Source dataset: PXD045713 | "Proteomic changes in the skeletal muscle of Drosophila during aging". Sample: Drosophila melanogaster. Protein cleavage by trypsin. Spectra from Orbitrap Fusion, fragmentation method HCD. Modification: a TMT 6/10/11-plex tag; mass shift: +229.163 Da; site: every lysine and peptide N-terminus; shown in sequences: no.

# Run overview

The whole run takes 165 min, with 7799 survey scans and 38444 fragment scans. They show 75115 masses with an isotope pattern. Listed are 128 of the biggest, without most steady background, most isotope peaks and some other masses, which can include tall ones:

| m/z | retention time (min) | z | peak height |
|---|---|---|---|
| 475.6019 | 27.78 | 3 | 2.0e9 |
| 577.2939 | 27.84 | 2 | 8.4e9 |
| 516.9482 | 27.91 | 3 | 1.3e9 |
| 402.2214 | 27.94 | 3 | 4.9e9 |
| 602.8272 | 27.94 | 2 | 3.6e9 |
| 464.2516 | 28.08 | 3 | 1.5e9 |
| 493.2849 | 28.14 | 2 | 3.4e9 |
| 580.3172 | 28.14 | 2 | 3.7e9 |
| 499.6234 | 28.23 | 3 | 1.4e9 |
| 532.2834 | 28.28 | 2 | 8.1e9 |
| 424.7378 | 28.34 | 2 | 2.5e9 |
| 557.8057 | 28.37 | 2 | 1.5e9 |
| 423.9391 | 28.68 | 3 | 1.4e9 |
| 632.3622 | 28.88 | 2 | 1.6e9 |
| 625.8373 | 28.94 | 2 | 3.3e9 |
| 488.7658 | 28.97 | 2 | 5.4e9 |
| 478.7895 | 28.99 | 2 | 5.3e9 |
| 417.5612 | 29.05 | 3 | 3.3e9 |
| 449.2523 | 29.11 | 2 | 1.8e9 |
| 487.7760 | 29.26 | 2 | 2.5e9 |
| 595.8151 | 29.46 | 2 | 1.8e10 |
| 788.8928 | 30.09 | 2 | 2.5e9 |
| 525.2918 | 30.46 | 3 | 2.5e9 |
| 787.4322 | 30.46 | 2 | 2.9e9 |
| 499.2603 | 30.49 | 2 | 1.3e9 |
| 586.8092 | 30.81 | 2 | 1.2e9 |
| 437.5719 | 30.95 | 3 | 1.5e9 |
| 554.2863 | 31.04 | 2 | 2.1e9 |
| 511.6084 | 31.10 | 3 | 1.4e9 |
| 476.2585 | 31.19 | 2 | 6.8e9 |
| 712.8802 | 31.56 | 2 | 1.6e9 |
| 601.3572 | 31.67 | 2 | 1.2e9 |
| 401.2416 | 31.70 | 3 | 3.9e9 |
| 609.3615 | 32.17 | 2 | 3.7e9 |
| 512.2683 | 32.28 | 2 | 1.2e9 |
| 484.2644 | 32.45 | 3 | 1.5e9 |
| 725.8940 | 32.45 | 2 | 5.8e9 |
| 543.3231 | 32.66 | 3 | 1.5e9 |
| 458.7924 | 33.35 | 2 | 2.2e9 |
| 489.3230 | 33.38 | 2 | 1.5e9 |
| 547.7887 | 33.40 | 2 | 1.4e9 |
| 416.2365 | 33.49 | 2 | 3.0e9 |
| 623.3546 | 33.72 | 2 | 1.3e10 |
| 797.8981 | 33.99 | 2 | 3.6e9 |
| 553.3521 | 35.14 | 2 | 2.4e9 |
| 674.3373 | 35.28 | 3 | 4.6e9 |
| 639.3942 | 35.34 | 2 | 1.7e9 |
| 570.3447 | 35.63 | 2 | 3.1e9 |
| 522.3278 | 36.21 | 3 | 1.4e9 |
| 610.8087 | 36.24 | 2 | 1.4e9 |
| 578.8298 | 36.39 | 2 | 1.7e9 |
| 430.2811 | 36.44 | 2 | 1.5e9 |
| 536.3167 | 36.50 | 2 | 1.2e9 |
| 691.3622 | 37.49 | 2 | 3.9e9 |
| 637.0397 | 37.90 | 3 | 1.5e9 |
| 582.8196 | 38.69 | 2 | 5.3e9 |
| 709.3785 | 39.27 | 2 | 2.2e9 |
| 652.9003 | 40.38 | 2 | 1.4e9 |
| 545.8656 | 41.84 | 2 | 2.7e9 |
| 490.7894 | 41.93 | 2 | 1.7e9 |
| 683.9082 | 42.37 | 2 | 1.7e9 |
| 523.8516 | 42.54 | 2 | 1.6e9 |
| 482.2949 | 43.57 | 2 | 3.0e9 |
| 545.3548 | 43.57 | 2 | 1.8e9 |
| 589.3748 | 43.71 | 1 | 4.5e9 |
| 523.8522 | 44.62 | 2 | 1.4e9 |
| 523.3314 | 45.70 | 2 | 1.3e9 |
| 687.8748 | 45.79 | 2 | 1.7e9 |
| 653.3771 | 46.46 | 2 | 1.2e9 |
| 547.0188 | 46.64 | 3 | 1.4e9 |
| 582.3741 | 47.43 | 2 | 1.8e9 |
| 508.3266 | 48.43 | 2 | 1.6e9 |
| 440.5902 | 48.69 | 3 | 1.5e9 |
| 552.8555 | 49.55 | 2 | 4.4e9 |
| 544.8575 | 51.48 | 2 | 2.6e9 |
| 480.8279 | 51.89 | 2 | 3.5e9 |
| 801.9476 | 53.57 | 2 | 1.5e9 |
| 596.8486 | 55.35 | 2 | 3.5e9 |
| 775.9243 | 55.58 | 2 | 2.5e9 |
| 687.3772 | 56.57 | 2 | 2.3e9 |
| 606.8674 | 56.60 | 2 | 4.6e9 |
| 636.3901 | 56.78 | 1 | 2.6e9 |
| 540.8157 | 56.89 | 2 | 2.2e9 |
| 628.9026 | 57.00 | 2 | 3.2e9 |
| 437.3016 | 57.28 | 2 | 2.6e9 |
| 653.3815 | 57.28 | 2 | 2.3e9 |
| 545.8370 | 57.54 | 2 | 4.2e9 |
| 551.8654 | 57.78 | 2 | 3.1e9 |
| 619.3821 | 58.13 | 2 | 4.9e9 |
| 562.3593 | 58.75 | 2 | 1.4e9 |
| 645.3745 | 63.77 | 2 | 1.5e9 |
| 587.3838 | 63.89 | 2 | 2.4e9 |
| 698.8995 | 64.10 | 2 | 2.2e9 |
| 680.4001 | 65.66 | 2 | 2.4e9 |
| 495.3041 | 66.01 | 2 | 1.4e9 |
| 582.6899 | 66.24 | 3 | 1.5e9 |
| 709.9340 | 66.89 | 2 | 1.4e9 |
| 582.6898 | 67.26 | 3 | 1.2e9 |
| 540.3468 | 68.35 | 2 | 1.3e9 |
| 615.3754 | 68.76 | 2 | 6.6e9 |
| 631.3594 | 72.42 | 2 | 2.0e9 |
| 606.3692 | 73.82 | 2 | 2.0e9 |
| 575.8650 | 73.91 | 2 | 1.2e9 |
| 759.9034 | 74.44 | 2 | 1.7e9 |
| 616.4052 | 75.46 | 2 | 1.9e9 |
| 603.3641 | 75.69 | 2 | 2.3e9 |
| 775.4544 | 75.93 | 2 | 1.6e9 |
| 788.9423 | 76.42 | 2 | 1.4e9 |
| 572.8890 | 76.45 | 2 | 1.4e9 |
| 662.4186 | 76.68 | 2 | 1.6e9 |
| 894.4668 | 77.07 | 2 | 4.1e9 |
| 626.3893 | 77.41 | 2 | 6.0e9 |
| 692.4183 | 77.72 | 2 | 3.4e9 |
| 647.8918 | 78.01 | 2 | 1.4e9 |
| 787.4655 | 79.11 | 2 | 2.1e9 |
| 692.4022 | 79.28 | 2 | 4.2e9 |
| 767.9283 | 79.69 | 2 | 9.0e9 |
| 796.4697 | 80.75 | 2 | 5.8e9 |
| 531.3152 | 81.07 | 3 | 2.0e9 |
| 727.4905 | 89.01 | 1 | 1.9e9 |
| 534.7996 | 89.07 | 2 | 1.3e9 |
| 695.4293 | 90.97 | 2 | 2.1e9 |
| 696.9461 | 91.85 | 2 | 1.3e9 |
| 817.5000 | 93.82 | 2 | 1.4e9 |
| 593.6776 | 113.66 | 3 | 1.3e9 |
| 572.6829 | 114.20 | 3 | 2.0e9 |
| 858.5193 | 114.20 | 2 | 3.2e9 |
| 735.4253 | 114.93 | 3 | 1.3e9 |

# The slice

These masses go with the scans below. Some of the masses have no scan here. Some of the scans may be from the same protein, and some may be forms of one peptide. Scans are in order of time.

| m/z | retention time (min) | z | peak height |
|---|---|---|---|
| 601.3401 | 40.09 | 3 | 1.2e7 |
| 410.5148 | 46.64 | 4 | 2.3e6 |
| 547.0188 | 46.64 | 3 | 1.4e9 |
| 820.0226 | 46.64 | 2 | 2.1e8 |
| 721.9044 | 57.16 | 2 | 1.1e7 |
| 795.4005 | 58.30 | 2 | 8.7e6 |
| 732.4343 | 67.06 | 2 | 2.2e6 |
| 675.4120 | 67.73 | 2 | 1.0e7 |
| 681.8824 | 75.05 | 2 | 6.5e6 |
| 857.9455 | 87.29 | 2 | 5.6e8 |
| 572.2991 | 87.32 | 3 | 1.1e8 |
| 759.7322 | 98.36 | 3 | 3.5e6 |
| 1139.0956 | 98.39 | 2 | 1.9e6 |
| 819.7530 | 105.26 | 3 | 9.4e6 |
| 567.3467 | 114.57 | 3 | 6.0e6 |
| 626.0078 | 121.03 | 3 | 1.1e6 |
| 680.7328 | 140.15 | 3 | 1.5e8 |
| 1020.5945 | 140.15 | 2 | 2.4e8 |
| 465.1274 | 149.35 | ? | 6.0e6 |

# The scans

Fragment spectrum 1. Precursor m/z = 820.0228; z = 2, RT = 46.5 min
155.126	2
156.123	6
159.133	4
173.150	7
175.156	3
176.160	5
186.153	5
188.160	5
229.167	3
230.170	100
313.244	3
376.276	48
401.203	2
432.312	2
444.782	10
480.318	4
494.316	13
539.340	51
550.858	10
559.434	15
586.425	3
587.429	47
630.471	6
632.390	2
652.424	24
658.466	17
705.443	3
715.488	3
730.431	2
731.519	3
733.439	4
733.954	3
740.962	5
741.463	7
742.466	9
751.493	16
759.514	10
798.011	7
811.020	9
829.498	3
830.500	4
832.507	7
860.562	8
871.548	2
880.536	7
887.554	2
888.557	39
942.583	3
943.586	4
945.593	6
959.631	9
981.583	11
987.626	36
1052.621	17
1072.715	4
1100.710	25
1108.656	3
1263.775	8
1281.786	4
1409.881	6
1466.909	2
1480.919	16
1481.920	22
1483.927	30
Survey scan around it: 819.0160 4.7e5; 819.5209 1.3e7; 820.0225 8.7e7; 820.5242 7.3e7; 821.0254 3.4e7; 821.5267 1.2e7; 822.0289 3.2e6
Peaks accounted for: 376.276 is y1 +K | 539.340 is y2 +Y | 652.424 is y3 +I | 751.493 is y4 +V | 880.536 is y5 +E | 981.583 is y6 +T | 1052.621 is y7 +A | 587.429 is b1 +K | 658.466 is b2 +A | 759.514 is b3 +T | 888.557 is b4 +E | 444.782 is b4++ | 987.626 is b5 +V | 494.316 is b5++ | 1100.710 is b6 +I | 550.858 is b6++ | 1263.775 is b7 +Y | 632.390 is b7++ | 559.434 is a1 | 630.471 is a2 | 731.519 is a3 | 860.562 is a4 | 959.631 is a5 | 1072.715 is a6 | 811.020 is p-H2O++ | 401.203 is internal-ATEV | 230.170 is intact tag
Proposed peptide: KATEVIYK - almost certain
Protein: ADP,ATP carrier protein (sesB, Q26365)

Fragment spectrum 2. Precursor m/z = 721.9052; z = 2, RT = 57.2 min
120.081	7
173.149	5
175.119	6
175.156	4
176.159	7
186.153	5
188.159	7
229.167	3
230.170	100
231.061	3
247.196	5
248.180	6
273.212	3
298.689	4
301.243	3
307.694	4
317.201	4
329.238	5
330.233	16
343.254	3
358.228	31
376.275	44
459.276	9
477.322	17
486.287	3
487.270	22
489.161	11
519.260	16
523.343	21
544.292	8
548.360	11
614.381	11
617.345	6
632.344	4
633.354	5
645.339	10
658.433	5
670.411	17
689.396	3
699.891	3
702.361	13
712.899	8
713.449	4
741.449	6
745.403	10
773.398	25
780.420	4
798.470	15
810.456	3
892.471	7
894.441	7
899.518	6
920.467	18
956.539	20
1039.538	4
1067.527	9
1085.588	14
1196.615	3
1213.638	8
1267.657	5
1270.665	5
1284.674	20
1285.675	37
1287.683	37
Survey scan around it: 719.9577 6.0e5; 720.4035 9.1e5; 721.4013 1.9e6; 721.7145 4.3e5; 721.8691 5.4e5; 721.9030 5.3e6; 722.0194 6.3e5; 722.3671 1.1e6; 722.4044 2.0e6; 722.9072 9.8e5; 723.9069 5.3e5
Peaks accounted for: 376.275 is y1 +K | 523.343 is y2 +F | 670.411 is y3 +F | 741.449 is y4 +A | 798.470 is y5 +G | 899.518 is y6 +T | 956.539 is y7 +G | 1085.588 is y8 +E | 358.228 is b1 +Q | 487.270 is b2 +E | 544.292 is b3 +G | 645.339 is b4 +T | 702.361 is b5 +G | 773.398 is b6 +A | 920.467 is b7 +F | 1067.527 is b8 +F | 330.233 is a1 | 459.276 is a2 | 617.345 is a4 | 745.403 is a6 | 892.471 is a7 | 1039.538 is a8 | 712.899 is p-H2O++ | 120.081 is immonium F | 230.170 is intact tag
Proposed peptide: QEGTGAFFK - almost certain
Protein: ADP,ATP carrier protein (sesB, Q26365)

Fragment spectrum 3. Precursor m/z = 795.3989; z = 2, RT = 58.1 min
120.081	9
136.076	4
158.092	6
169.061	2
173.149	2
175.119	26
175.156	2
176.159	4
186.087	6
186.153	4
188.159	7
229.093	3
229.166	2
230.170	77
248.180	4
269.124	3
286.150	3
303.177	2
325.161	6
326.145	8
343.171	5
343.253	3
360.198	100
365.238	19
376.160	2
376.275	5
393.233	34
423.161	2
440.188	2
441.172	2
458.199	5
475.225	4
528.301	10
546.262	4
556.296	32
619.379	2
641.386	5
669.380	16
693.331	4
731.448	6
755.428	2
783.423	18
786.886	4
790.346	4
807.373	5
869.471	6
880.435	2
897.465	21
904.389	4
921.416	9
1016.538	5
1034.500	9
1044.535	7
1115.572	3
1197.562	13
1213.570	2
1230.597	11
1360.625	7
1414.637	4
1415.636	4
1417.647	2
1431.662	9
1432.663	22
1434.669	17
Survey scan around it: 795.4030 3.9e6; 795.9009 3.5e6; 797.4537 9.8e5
Peaks accounted for: 175.119 is y1 +R | 303.177 is y2 +Q | 360.198 is y3 +G | 475.225 is y4 +D | 546.262 is y5 +A | 693.331 is y6 +F | 807.373 is y7 +N | 921.416 is y8 +N | 1034.500 is y9 +L | 1197.562 is y10 +Y | 393.233 is b1 +Y | 556.296 is b2 +Y | 669.380 is b3 +L | 783.423 is b4 +N | 897.465 is b5 +N | 1044.535 is b6 +F | 1115.572 is b7 +A | 1230.597 is b8 +D | 158.092 is y1-NH3 | 286.150 is y2-NH3 | 343.171 is y3-NH3 | 458.199 is y4-NH3 | 790.346 is y7-NH3 | 904.389 is y8-NH3 | 880.435 is b5-NH3 | 1213.570 is b8-NH3 | 365.238 is a1 | 528.301 is a2 | 641.386 is a3 | 755.428 is a4 | 869.471 is a5 | 1016.538 is a6 | 786.886 is p-NH3++ | 186.087 is internal-GQ | 229.093 is internal-NN | 376.160 is internal-NNF | 120.081 is immonium F | 136.076 is immonium Y | 230.170 is intact tag
Proposed peptide: YYLNNFADGQR - almost certain
Protein: Phosphatidylinositol-3-phosphatase SAC1 (Sac1, Q9W0I6)

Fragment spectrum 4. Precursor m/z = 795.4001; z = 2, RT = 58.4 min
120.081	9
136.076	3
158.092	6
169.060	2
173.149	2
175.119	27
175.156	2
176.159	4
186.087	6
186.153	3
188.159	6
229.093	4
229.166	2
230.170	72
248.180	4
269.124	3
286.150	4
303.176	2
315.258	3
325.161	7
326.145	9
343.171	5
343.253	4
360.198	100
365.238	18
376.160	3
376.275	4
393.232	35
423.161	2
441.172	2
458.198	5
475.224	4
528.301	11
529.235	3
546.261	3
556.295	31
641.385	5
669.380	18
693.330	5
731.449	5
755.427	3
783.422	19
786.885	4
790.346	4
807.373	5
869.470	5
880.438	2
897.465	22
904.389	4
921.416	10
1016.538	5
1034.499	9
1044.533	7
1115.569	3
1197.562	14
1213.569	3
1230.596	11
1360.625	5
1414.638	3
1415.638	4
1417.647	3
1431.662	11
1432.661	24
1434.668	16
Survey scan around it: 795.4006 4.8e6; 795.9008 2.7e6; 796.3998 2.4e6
Same precursor as scan 3 and at about the same time. Shared peaks include that scan's y3, y4, y5, y6, y7, y8, y9 and y10.
Peaks accounted for: 175.119 is y1 +R | 303.176 is y2 +Q | 360.198 is y3 +G | 475.224 is y4 +D | 546.261 is y5 +A | 693.330 is y6 +F | 807.373 is y7 +N | 921.416 is y8 +N | 1034.499 is y9 +L | 1197.562 is y10 +Y | 393.232 is b1 +Y | 556.295 is b2 +Y | 669.380 is b3 +L | 783.422 is b4 +N | 897.465 is b5 +N | 1044.533 is b6 +F | 1115.569 is b7 +A | 1230.596 is b8 +D | 158.092 is y1-NH3 | 286.150 is y2-NH3 | 343.171 is y3-NH3 | 458.198 is y4-NH3 | 529.235 is y5-NH3 | 790.346 is y7-NH3 | 904.389 is y8-NH3 | 880.438 is b5-NH3 | 1213.569 is b8-NH3 | 365.238 is a1 | 528.301 is a2 | 641.385 is a3 | 755.427 is a4 | 869.470 is a5 | 1016.538 is a6 | 786.885 is p-NH3++ | 186.087 is internal-GQ | 229.093 is internal-NN | 376.160 is internal-NNF | 120.081 is immonium F | 136.076 is immonium Y | 230.170 is intact tag
Proposed peptide: YYLNNFADGQR - almost certain
Protein: Phosphatidylinositol-3-phosphatase SAC1 (Sac1, Q9W0I6)

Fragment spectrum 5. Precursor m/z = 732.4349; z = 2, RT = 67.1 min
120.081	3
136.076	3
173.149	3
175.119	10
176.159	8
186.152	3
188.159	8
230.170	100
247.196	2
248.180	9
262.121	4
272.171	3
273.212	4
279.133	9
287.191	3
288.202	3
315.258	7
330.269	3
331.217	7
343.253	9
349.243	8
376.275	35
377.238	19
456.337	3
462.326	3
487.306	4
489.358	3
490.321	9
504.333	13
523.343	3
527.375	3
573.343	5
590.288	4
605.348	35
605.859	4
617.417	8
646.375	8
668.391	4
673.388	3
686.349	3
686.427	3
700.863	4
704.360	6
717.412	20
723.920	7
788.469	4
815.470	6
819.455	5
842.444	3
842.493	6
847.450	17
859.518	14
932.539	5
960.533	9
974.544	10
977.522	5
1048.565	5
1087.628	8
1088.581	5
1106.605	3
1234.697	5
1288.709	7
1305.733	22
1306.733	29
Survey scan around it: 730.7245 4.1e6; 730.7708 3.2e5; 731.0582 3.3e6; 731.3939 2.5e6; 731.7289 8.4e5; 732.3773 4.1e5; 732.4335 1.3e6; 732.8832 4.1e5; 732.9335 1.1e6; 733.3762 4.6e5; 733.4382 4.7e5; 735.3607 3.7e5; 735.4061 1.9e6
Peaks accounted for: 376.275 is y1 +K | 504.333 is y2 +Q | 617.417 is y3 +L | 859.518 is y5 +NQ | 974.544 is y6 +D | 1087.628 is y7 +I | 377.238 is b1 +F | 490.321 is b2 +I | 605.348 is b3 +D | 847.450 is b5 +NQ | 960.533 is b6 +L | 1088.581 is b7 +Q | 487.306 is y2-NH3 | 842.493 is y5-NH3 | 349.243 is a1 | 462.326 is a2 | 819.455 is a5 | 932.539 is a6 | 723.920 is p-NH3++ | 120.081 is immonium F | 230.170 is intact tag
Proposed peptide: FIDNQLQK - almost certain
Protein: Uncharacterized protein, isoform B (Dmel\CG17258, Q9VQL0)

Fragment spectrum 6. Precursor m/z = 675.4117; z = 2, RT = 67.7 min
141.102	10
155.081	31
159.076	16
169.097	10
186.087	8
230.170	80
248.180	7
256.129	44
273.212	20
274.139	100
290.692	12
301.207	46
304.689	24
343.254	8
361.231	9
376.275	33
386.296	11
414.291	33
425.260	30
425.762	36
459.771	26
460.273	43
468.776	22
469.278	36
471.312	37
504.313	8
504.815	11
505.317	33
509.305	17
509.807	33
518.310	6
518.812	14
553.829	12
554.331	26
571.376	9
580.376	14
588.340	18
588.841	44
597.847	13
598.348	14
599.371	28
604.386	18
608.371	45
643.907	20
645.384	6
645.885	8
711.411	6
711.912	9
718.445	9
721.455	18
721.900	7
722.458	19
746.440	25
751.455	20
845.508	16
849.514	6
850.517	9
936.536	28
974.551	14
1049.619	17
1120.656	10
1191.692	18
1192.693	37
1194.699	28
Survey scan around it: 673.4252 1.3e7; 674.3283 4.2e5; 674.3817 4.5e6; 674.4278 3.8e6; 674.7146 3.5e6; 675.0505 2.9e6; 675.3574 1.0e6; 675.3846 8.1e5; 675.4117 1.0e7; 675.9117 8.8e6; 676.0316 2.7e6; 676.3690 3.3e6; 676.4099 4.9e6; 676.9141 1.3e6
Peaks accounted for: 376.275 is y1 +K | 505.317 is y2 +E | 604.386 is y3 +V | 751.455 is y4 +F | 936.536 is y6 +GQ | 1049.619 is y7 +L | 301.207 is b1 +A | 414.291 is b2 +L | 471.312 is b3 +G | 599.371 is b4 +Q | 746.440 is b5 +F | 845.508 is b6 +V | 974.551 is b7 +E | 273.212 is a1 | 386.296 is a2 | 571.376 is a4 | 718.445 is a5 | 230.170 is intact tag
Proposed peptide: ALGQFVEK - almost certain
Protein: Centromere/kinetochore protein zw10 (Zw10, Q9W4X9)

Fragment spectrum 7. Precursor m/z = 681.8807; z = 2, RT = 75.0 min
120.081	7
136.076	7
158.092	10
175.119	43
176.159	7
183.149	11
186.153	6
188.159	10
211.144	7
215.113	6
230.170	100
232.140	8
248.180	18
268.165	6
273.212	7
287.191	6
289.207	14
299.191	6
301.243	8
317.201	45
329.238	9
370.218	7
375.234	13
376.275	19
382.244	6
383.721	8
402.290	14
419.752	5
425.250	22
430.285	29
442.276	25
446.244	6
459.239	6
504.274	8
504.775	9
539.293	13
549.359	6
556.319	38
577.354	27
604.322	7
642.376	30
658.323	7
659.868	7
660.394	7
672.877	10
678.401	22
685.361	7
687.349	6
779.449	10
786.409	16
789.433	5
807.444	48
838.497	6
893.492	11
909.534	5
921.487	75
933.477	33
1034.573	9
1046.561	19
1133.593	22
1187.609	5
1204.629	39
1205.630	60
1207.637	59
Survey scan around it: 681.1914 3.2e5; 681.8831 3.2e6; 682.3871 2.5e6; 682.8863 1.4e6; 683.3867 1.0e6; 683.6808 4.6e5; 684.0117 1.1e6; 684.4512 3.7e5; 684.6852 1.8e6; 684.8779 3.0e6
Peaks accounted for: 175.119 is y1 +R | 232.140 is y2 +G | 442.276 is y4 +PL | 556.319 is y5 +N | 685.361 is y6 +E | 786.409 is y7 +T | 933.477 is y8 +F | 1046.561 is y9 +I | 317.201 is b1 +S | 430.285 is b2 +I | 577.354 is b3 +F | 678.401 is b4 +T | 807.444 is b5 +E | 921.487 is b6 +N | 158.092 is y1-NH3 | 215.113 is y2-NH3 | 425.250 is y4-NH3 | 539.293 is y5-NH3 | 660.394 is b4-H2O | 789.433 is b5-H2O | 289.207 is a1 | 402.290 is a2 | 549.359 is a3 | 779.449 is a5 | 893.492 is a6 | 672.877 is p-H2O++ | 183.149 is internal-PL-CO | 211.144 is internal-PL | 268.165 is internal-PLG | 120.081 is immonium F | 230.170 is intact tag
Proposed peptide: SIFTENPLGR - almost certain
Protein: Isoleucine--tRNA ligase, cytoplasmic (IleRS, Q8MSW0)

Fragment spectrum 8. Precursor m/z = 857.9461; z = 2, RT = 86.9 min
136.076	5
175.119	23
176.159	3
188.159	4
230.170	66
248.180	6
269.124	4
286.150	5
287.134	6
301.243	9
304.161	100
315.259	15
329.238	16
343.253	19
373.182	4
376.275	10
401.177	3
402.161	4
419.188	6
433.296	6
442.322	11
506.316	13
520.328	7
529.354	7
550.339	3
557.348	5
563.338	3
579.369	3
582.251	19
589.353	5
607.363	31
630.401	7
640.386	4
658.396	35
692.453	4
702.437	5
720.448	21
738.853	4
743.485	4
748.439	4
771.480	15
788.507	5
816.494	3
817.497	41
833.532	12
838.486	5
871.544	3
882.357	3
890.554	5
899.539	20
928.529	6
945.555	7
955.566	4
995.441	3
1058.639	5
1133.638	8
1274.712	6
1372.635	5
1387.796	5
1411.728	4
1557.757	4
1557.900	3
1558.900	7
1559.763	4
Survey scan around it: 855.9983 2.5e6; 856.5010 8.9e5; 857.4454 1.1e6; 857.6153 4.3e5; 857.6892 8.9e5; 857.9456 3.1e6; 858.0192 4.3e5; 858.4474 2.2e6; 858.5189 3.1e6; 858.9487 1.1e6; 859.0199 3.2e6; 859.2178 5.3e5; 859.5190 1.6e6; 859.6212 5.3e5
Peaks accounted for: 175.119 is y1 +R | 304.161 is y2 +E | 419.188 is y3 +D | 582.251 is y4 +Y | 882.357 is y7 +GQD | 995.441 is y8 +L | 1372.635 is y11 +YTI | 343.253 is b1 +I | 506.316 is b2 +Y | 607.363 is b3 +T | 720.448 is b4 +I | 833.532 is b5 +L | 890.554 is b6 +G | 1133.638 is b8 +QD | 1411.728 is b10 +YD | 286.150 is y2-H2O | 287.134 is y2-NH3 | 401.177 is y3-H2O | 402.161 is y3-NH3 | 589.353 is b3-H2O | 702.437 is b4-H2O | 315.259 is a1 | 579.369 is a3 | 692.453 is a4 | 136.076 is immonium Y | 230.170 is intact tag
Proposed peptide: IYTILGQDYDER - almost certain
Protein: Prohibitin 1 (Phb1, P24156)

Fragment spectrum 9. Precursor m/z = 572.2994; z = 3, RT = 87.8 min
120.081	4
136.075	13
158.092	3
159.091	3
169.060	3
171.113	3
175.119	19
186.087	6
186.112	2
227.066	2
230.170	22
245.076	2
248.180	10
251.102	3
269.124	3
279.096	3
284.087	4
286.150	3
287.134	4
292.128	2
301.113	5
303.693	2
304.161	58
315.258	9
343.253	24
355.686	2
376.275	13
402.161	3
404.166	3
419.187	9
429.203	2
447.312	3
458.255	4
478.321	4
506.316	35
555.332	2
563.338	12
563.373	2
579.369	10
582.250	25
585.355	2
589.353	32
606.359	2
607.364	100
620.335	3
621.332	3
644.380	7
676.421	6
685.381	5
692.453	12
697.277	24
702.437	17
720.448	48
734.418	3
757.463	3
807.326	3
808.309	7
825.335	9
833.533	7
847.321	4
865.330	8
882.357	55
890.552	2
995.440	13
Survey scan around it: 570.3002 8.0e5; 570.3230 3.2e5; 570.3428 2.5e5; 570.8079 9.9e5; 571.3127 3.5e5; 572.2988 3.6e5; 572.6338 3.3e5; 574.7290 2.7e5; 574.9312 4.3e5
Same neutral mass as scan 8, in a different charge state. Shared peaks include that scan's b5, b6, y1, y2, y3, y4, y7 and y8.
Peaks accounted for: 175.119 is y1 +R | 304.161 is y2 +E | 419.187 is y3 +D | 582.250 is y4 +Y | 697.277 is y5 +D | 825.335 is y6 +Q | 882.357 is y7 +G | 995.440 is y8 +L | 343.253 is b1 +I | 506.316 is b2 +Y | 607.364 is b3 +T | 720.448 is b4 +I | 833.533 is b5 +L | 890.552 is b6 +G | 158.092 is y1-NH3 | 286.150 is y2-H2O | 287.134 is y2-NH3 | 402.161 is y3-NH3 | 807.326 is y6-H2O | 808.309 is y6-NH3 | 404.166 is y6-H2O++ | 865.330 is y7-NH3 | 589.353 is b3-H2O | 702.437 is b4-H2O | 315.258 is a1 | 478.321 is a2 | 579.369 is a3 | 692.453 is a4 | 171.113 is internal-LG | 186.087 is internal-GQ | 227.066 is internal-DE-H2O | 245.076 is internal-DE | 251.102 is internal-DY-CO | 279.096 is internal-DY | 301.113 is internal-GQD | 136.075 is immonium Y | 230.170 is intact tag
Proposed peptide: IYTILGQDYDER - almost certain
Protein: Prohibitin 1 (Phb1, P24156)

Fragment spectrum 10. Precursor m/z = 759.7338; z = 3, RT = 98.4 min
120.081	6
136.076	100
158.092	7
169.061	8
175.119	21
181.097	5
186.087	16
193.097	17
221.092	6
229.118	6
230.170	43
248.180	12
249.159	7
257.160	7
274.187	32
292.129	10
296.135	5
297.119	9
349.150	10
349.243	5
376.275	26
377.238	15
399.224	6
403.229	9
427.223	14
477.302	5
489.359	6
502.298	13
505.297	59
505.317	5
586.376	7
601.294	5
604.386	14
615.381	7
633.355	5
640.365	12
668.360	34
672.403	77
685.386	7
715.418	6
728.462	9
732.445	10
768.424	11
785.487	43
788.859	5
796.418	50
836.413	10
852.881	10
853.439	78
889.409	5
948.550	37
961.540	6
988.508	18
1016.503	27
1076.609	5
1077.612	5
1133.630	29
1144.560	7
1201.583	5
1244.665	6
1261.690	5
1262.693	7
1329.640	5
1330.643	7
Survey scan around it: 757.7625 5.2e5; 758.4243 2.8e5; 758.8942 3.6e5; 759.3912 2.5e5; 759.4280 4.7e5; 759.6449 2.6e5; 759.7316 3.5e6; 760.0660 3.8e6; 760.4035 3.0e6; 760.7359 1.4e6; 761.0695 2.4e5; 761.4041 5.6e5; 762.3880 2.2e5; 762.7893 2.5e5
Peaks accounted for: 175.119 is y1 +R | 274.187 is y2 +V | 403.229 is y3 +E | 502.298 is y4 +V | 615.381 is y5 +L | 672.403 is y6 +G | 785.487 is y7 +I | 948.550 is y8 +Y | 1076.609 is y9 +Q | 1133.630 is y10 +G | 1261.690 is y11 +Q | 377.238 is b1 +F | 505.297 is b2 +Q | 668.360 is b3 +Y | 796.418 is b4 +Q | 853.439 is b5 +G | 1016.503 is b6 +Y | 1144.560 is b7 +Q | 1201.583 is b8 +G | 1329.640 is b9 +Q | 158.092 is y1-NH3 | 257.160 is y2-NH3 | 1244.665 is y11-NH3 | 836.413 is b5-NH3 | 349.243 is a1 | 477.302 is a2 | 640.365 is a3 | 768.424 is a4 | 988.508 is a6 | 186.087 is internal-QG | 193.097 is internal-GY-CO | 221.092 is internal-GY | 229.118 is internal-VE | 292.129 is internal-QY | 349.150 is internal-YQG | 399.224 is internal-GLVE | 120.081 is immonium F | 136.076 is immonium Y | 230.170 is intact tag | 1077.612 is y9 isotope | 1262.693 is y11 isotope | 1330.643 is b9 isotope
Proposed peptide: FQYQGYQGQYIGLVEVR - almost certain
Protein: RH19136p (CG9645, Q8SY93)

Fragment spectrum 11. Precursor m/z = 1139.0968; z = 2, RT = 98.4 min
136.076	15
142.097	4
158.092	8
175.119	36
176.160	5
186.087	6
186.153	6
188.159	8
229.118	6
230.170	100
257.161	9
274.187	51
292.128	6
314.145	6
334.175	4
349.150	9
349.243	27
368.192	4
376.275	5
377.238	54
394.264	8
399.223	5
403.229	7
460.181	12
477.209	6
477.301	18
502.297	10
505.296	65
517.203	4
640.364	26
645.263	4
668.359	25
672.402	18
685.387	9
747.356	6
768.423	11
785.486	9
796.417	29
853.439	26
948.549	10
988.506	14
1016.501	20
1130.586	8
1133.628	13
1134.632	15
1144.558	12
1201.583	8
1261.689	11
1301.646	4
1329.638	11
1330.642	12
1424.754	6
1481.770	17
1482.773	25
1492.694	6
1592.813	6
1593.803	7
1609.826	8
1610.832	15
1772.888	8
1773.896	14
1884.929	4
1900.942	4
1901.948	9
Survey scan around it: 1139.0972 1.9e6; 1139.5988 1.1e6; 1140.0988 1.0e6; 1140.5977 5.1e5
Same neutral mass as scan 10, in a different charge state and at about the same time. Shared peaks include that scan's y2, y3, y4, y6, y7, y8, y10 and y11.
Peaks accounted for: 175.119 is y1 +R | 274.187 is y2 +V | 403.229 is y3 +E | 502.297 is y4 +V | 672.402 is y6 +GL | 785.486 is y7 +I | 948.549 is y8 +Y | 1133.628 is y10 +GQ | 1261.689 is y11 +Q | 1424.754 is y12 +Y | 1481.770 is y13 +G | 1609.826 is y14 +Q | 1772.888 is y15 +Y | 1900.942 is y16 +Q | 377.238 is b1 +F | 505.296 is b2 +Q | 668.359 is b3 +Y | 796.417 is b4 +Q | 853.439 is b5 +G | 1016.501 is b6 +Y | 1144.558 is b7 +Q | 1201.583 is b8 +G | 1329.638 is b9 +Q | 1492.694 is b10 +Y | 158.092 is y1-NH3 | 257.161 is y2-NH3 | 1592.813 is y14-NH3 | 349.243 is a1 | 477.301 is a2 | 640.364 is a3 | 768.423 is a4 | 988.506 is a6 | 1301.646 is a9 | 1130.586 is p-NH3++ | 186.087 is internal-QG | 229.118 is internal-VE | 292.128 is internal-QY | 314.145 is internal-QGQ | 334.175 is internal-YIG | 349.150 is internal-YQG | 399.223 is internal-GLVE | 477.209 is internal-QYQG | 136.076 is immonium Y | 230.170 is intact tag | 1134.632 is y10 isotope | 1330.642 is b9 isotope | 1482.773 is y13 isotope | 1593.803 is y14-NH3 isotope | 1610.832 is y14 isotope | 1773.896 is y15 isotope | 1901.948 is y16 isotope
Proposed peptide: FQYQGYQGQYIGLVEVR - almost certain
Protein: RH19136p (CG9645, Q8SY93)

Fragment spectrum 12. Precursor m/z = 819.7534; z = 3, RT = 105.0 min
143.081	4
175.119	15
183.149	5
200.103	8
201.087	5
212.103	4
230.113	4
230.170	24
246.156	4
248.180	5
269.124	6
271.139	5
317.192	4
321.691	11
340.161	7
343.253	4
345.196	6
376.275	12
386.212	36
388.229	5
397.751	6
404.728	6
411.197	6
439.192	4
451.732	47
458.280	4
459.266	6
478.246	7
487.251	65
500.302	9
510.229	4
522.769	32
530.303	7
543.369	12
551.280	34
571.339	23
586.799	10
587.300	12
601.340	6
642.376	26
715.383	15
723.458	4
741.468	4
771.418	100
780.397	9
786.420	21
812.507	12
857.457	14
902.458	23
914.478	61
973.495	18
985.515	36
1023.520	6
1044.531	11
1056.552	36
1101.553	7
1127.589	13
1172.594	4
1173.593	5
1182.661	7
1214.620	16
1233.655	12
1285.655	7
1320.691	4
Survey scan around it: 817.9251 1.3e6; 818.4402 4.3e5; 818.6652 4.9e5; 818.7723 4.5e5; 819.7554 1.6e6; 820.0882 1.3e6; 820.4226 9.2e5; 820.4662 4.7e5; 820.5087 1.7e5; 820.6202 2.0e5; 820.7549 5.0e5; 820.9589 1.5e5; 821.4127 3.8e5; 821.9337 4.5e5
Peaks accounted for: 175.119 is y1 +R | 246.156 is y2 +A | 317.192 is y3 +A | 388.229 is y4 +A | 459.266 is y5 +A | 530.303 is y6 +A | 601.340 is y7 +A | 715.383 is y8 +N | 786.420 is y9 +A | 857.457 is y10 +A | 914.478 is y11 +G | 985.515 is y12 +A | 1056.552 is y13 +A | 1127.589 is y14 +A | 1214.620 is y15 +S | 1285.655 is y16 +A | 500.302 is b4 | 571.339 is b5 +A | 642.376 is b6 +A | 771.418 is b7 +E | 902.458 is b8 +M | 973.495 is b9 +A | 1044.531 is b10 +A | 1101.553 is b11 +G | 1172.594 is b12 +A | 143.081 is internal-AA | 200.103 is internal-AGA | 201.087 is internal-AE | 212.103 is internal-AAS-H2O | 230.113 is internal-AAS | 271.139 is internal-AGAA | 230.170 is intact tag | 1173.593 is b12 isotope
Proposed peptide: AAGAAAEMAAGAASAAAGAANAAAAAAR - almost certain
Protein: Large proline-rich protein BAG6 (clone 2.45, B7Z0D3)

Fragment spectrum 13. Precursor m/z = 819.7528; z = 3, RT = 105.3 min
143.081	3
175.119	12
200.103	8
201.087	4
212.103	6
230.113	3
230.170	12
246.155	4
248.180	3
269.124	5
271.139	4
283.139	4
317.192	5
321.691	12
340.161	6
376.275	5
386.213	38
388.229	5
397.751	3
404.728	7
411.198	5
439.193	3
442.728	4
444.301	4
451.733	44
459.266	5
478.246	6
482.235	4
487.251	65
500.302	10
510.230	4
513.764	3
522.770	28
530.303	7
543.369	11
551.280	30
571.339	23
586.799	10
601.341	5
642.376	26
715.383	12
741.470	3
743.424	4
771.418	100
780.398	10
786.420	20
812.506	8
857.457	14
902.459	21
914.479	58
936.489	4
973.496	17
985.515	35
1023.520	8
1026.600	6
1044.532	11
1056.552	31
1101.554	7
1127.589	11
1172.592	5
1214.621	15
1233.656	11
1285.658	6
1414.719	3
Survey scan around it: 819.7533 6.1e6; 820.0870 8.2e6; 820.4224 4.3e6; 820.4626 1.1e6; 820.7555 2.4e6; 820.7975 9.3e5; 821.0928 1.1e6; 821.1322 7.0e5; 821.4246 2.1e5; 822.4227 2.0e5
Same precursor as scan 12 and at about the same time. Recurring here: scan 12's y9, y10, y11, y12, y13, y14, y15 and y16.
Peaks accounted for: 175.119 is y1 +R | 246.155 is y2 +A | 317.192 is y3 +A | 388.229 is y4 +A | 459.266 is y5 +A | 530.303 is y6 +A | 601.341 is y7 +A | 715.383 is y8 +N | 786.420 is y9 +A | 857.457 is y10 +A | 914.479 is y11 +G | 985.515 is y12 +A | 1056.552 is y13 +A | 1127.589 is y14 +A | 1214.621 is y15 +S | 1285.658 is y16 +A | 500.302 is b4 | 571.339 is b5 +A | 642.376 is b6 +A | 771.418 is b7 +E | 902.459 is b8 +M | 973.496 is b9 +A | 1044.532 is b10 +A | 1101.554 is b11 +G | 1172.592 is b12 +A | 743.424 is a7 | 143.081 is internal-AA | 200.103 is internal-AGA | 201.087 is internal-AE | 212.103 is internal-AAS-H2O | 230.113 is internal-AAS | 271.139 is internal-AGAA | 230.170 is intact tag
Proposed peptide: AAGAAAEMAAGAASAAAGAANAAAAAAR - almost certain
Protein: Large proline-rich protein BAG6 (clone 2.45, B7Z0D3)

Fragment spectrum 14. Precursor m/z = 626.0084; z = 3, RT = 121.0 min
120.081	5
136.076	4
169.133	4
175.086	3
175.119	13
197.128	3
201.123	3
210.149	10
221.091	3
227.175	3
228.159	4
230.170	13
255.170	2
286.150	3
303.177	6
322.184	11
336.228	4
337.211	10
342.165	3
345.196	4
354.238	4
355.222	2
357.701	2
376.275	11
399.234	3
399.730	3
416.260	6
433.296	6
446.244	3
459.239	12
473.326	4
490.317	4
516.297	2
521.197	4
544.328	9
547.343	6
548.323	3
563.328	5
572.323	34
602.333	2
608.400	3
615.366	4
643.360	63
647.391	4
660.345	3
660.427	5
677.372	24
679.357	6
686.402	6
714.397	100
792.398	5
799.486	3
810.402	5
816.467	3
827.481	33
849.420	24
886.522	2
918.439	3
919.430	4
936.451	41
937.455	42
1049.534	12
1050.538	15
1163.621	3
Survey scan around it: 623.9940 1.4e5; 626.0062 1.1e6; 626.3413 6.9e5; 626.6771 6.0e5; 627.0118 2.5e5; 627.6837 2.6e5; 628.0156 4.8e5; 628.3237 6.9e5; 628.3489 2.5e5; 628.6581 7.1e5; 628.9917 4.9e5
Peaks accounted for: 175.119 is y1 +R | 303.177 is y2 +Q | 416.260 is y3 +L | 563.328 is y4 +F | 677.372 is y5 +N | 792.398 is y6 +D | 849.420 is y7 +G | 936.451 is y8 +S | 1049.534 is y9 +L | 345.196 is b1 +D | 459.239 is b3 +GG | 572.323 is b4 +I | 643.360 is b5 +A | 714.397 is b6 +A | 827.481 is b7 +L | 286.150 is y2-NH3 | 399.234 is y3-NH3 | 660.345 is y5-NH3 | 918.439 is y8-H2O | 919.430 is y8-NH3 | 544.328 is a4 | 615.366 is a5 | 686.402 is a6 | 799.486 is a7 | 201.123 is internal-LS | 227.175 is internal-LL | 120.081 is immonium F | 230.170 is intact tag | 937.455 is y8 isotope | 1050.538 is y9 isotope
Proposed peptide: DGGIAALLSGDNFLQR - almost certain
Protein: Protein cereblon (ohgt, Q9VH36)
Probable second peptide in the scan: DGVTLTLSTLVDGK (3+, m/z 626.37): 376.275 is y1 | 433.296 is y2 | 548.323 is y3 | 602.333 is b4 | 647.391 is y4 | 816.467 is b6

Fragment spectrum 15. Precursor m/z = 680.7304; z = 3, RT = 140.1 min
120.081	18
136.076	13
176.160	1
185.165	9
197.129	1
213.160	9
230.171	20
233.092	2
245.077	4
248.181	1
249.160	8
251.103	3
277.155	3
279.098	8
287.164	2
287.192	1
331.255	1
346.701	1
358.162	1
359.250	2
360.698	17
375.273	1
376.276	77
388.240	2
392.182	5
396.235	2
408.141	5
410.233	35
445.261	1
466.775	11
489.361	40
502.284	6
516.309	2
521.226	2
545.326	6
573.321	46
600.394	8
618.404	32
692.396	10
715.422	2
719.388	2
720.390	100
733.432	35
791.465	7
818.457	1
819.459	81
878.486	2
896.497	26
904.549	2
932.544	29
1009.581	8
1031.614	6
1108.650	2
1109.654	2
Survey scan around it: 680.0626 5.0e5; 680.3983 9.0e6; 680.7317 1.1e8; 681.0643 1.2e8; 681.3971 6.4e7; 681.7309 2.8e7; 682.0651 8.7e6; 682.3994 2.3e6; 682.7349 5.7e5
Peaks accounted for: 376.276 is y1 +K | 489.361 is y2 +I | 618.404 is y3 +E | 733.432 is y4 +D | 896.497 is y5 +Y | 1009.581 is y6 +L | 1108.650 is y7 +V | 287.192 is b1 +G | 388.240 is b2 +T | 445.261 is b3 +G | 502.284 is b4 +G | 573.321 is b5 +A | 720.390 is b6 +F | 819.459 is b7 +V | 932.544 is b8 +L | 1031.614 is b9 +V | 359.250 is y1-NH3 | 600.394 is y3-H2O | 715.422 is y4-H2O | 878.486 is y5-H2O | 545.326 is a5 | 692.396 is a6 | 791.465 is a7 | 904.549 is a8 | 185.165 is internal-VL-CO | 213.160 is internal-VL | 245.077 is internal-DE | 249.160 is internal-LY-CO | 251.103 is internal-YD-CO | 277.155 is internal-LY | 279.098 is internal-YD | 358.162 is internal-DEI | 392.182 is internal-LYD | 408.141 is internal-YDE | 521.226 is internal-LYDE | 120.081 is immonium F | 136.076 is immonium Y | 230.171 is intact tag | 1109.654 is y7 isotope
Proposed peptide: GTGGAFVLVLYDEIK - almost certain
Protein: ADP,ATP carrier protein (sesB, Q26365)

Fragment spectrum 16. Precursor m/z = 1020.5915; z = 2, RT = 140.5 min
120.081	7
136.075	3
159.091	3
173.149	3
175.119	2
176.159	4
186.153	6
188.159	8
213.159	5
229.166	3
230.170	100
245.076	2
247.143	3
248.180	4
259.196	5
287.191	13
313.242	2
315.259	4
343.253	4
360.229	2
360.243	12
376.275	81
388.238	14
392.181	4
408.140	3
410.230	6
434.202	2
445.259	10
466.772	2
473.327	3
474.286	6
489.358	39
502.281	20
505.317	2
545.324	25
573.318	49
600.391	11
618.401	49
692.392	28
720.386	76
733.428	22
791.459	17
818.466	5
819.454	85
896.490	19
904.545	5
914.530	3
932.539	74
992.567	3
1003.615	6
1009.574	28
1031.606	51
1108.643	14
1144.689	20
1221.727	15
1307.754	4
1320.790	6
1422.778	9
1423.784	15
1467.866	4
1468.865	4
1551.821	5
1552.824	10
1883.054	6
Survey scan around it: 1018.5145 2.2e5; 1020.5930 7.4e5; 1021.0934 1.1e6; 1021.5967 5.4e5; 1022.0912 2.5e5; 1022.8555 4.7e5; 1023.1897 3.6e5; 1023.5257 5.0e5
The same neutral mass as scan 15, in a different charge state and at about the same time. The peaks in common include scan 15's b9, y1, y2, y3, y4, y5, y6 and y7.
Peaks accounted for: 376.275 is y1 +K | 489.358 is y2 +I | 618.401 is y3 +E | 733.428 is y4 +D | 896.490 is y5 +Y | 1009.574 is y6 +L | 1108.643 is y7 +V | 1221.727 is y8 +L | 1320.790 is y9 +V | 1467.866 is y10 +F | 287.191 is b1 +G | 388.238 is b2 +T | 445.259 is b3 +G | 502.281 is b4 +G | 573.318 is b5 +A | 720.386 is b6 +F | 819.454 is b7 +V | 932.539 is b8 +L | 1031.606 is b9 +V | 1144.689 is b10 +L | 1307.754 is b11 +Y | 1422.778 is b12 +D | 1551.821 is b13 +E | 600.391 is y3-H2O | 818.466 is y13-NH3++ | 914.530 is b8-H2O | 259.196 is a1 | 360.243 is a2 | 474.286 is a4 | 545.324 is a5 | 692.392 is a6 | 791.459 is a7 | 904.545 is a8 | 1003.615 is a9 | 213.159 is internal-VL | 245.076 is internal-DE | 247.143 is internal-FV | 360.229 is internal-FVL | 392.181 is internal-LYD | 408.140 is internal-YDE | 120.081 is immonium F | 136.075 is immonium Y | 230.170 is intact tag | 1423.784 is b12 isotope | 1468.865 is y10 isotope
Proposed peptide: GTGGAFVLVLYDEIK - almost certain
Protein: ADP,ATP carrier protein (sesB, Q26365)

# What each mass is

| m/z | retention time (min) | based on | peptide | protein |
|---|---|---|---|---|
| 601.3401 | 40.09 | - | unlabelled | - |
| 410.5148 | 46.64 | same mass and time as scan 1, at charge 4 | KATEVIYK | sesB |
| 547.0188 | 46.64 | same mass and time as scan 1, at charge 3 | KATEVIYK | sesB |
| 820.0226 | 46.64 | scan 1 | KATEVIYK | sesB |
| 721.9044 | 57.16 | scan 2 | QEGTGAFFK | sesB |
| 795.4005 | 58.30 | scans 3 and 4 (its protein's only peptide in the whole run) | YYLNNFADGQR | Sac1 (rests on one peptide) |
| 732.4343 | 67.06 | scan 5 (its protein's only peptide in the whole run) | FIDNQLQK | Uncharacterized protein, isoform B (Q9VQL0) (rests on one peptide) |
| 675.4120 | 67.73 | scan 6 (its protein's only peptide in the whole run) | ALGQFVEK | Zw10 (rests on one peptide) |
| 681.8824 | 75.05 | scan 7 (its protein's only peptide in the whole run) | SIFTENPLGR | IleRS (rests on one peptide) |
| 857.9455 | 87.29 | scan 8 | IYTILGQDYDER | Phb1 |
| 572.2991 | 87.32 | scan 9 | IYTILGQDYDER | Phb1 |
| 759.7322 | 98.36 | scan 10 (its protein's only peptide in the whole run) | FQYQGYQGQYIGLVEVR | RH19136p (Q8SY93) (rests on one peptide) |
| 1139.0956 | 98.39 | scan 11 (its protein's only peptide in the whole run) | FQYQGYQGQYIGLVEVR | RH19136p (Q8SY93) (rests on one peptide) |
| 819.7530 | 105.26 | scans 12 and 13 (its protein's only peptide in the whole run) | AAGAAAEMAAGAASAAAGAANAAAAAAR | clone 2.45 (rests on one peptide) |
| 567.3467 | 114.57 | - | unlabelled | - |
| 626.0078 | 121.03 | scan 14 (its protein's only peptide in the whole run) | DGGIAALLSGDNFLQR | ohgt (rests on one peptide) |
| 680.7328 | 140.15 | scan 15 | GTGGAFVLVLYDEIK | sesB |
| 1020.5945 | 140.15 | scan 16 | GTGGAFVLVLYDEIK | sesB |
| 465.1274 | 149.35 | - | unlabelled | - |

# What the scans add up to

- Scans 1, 2, 15 and 16: 3 peptides of ADP,ATP carrier protein (sesB, Q26365). These scans cover residues 259-266, 278-286 and 295-309 of its 312 residues.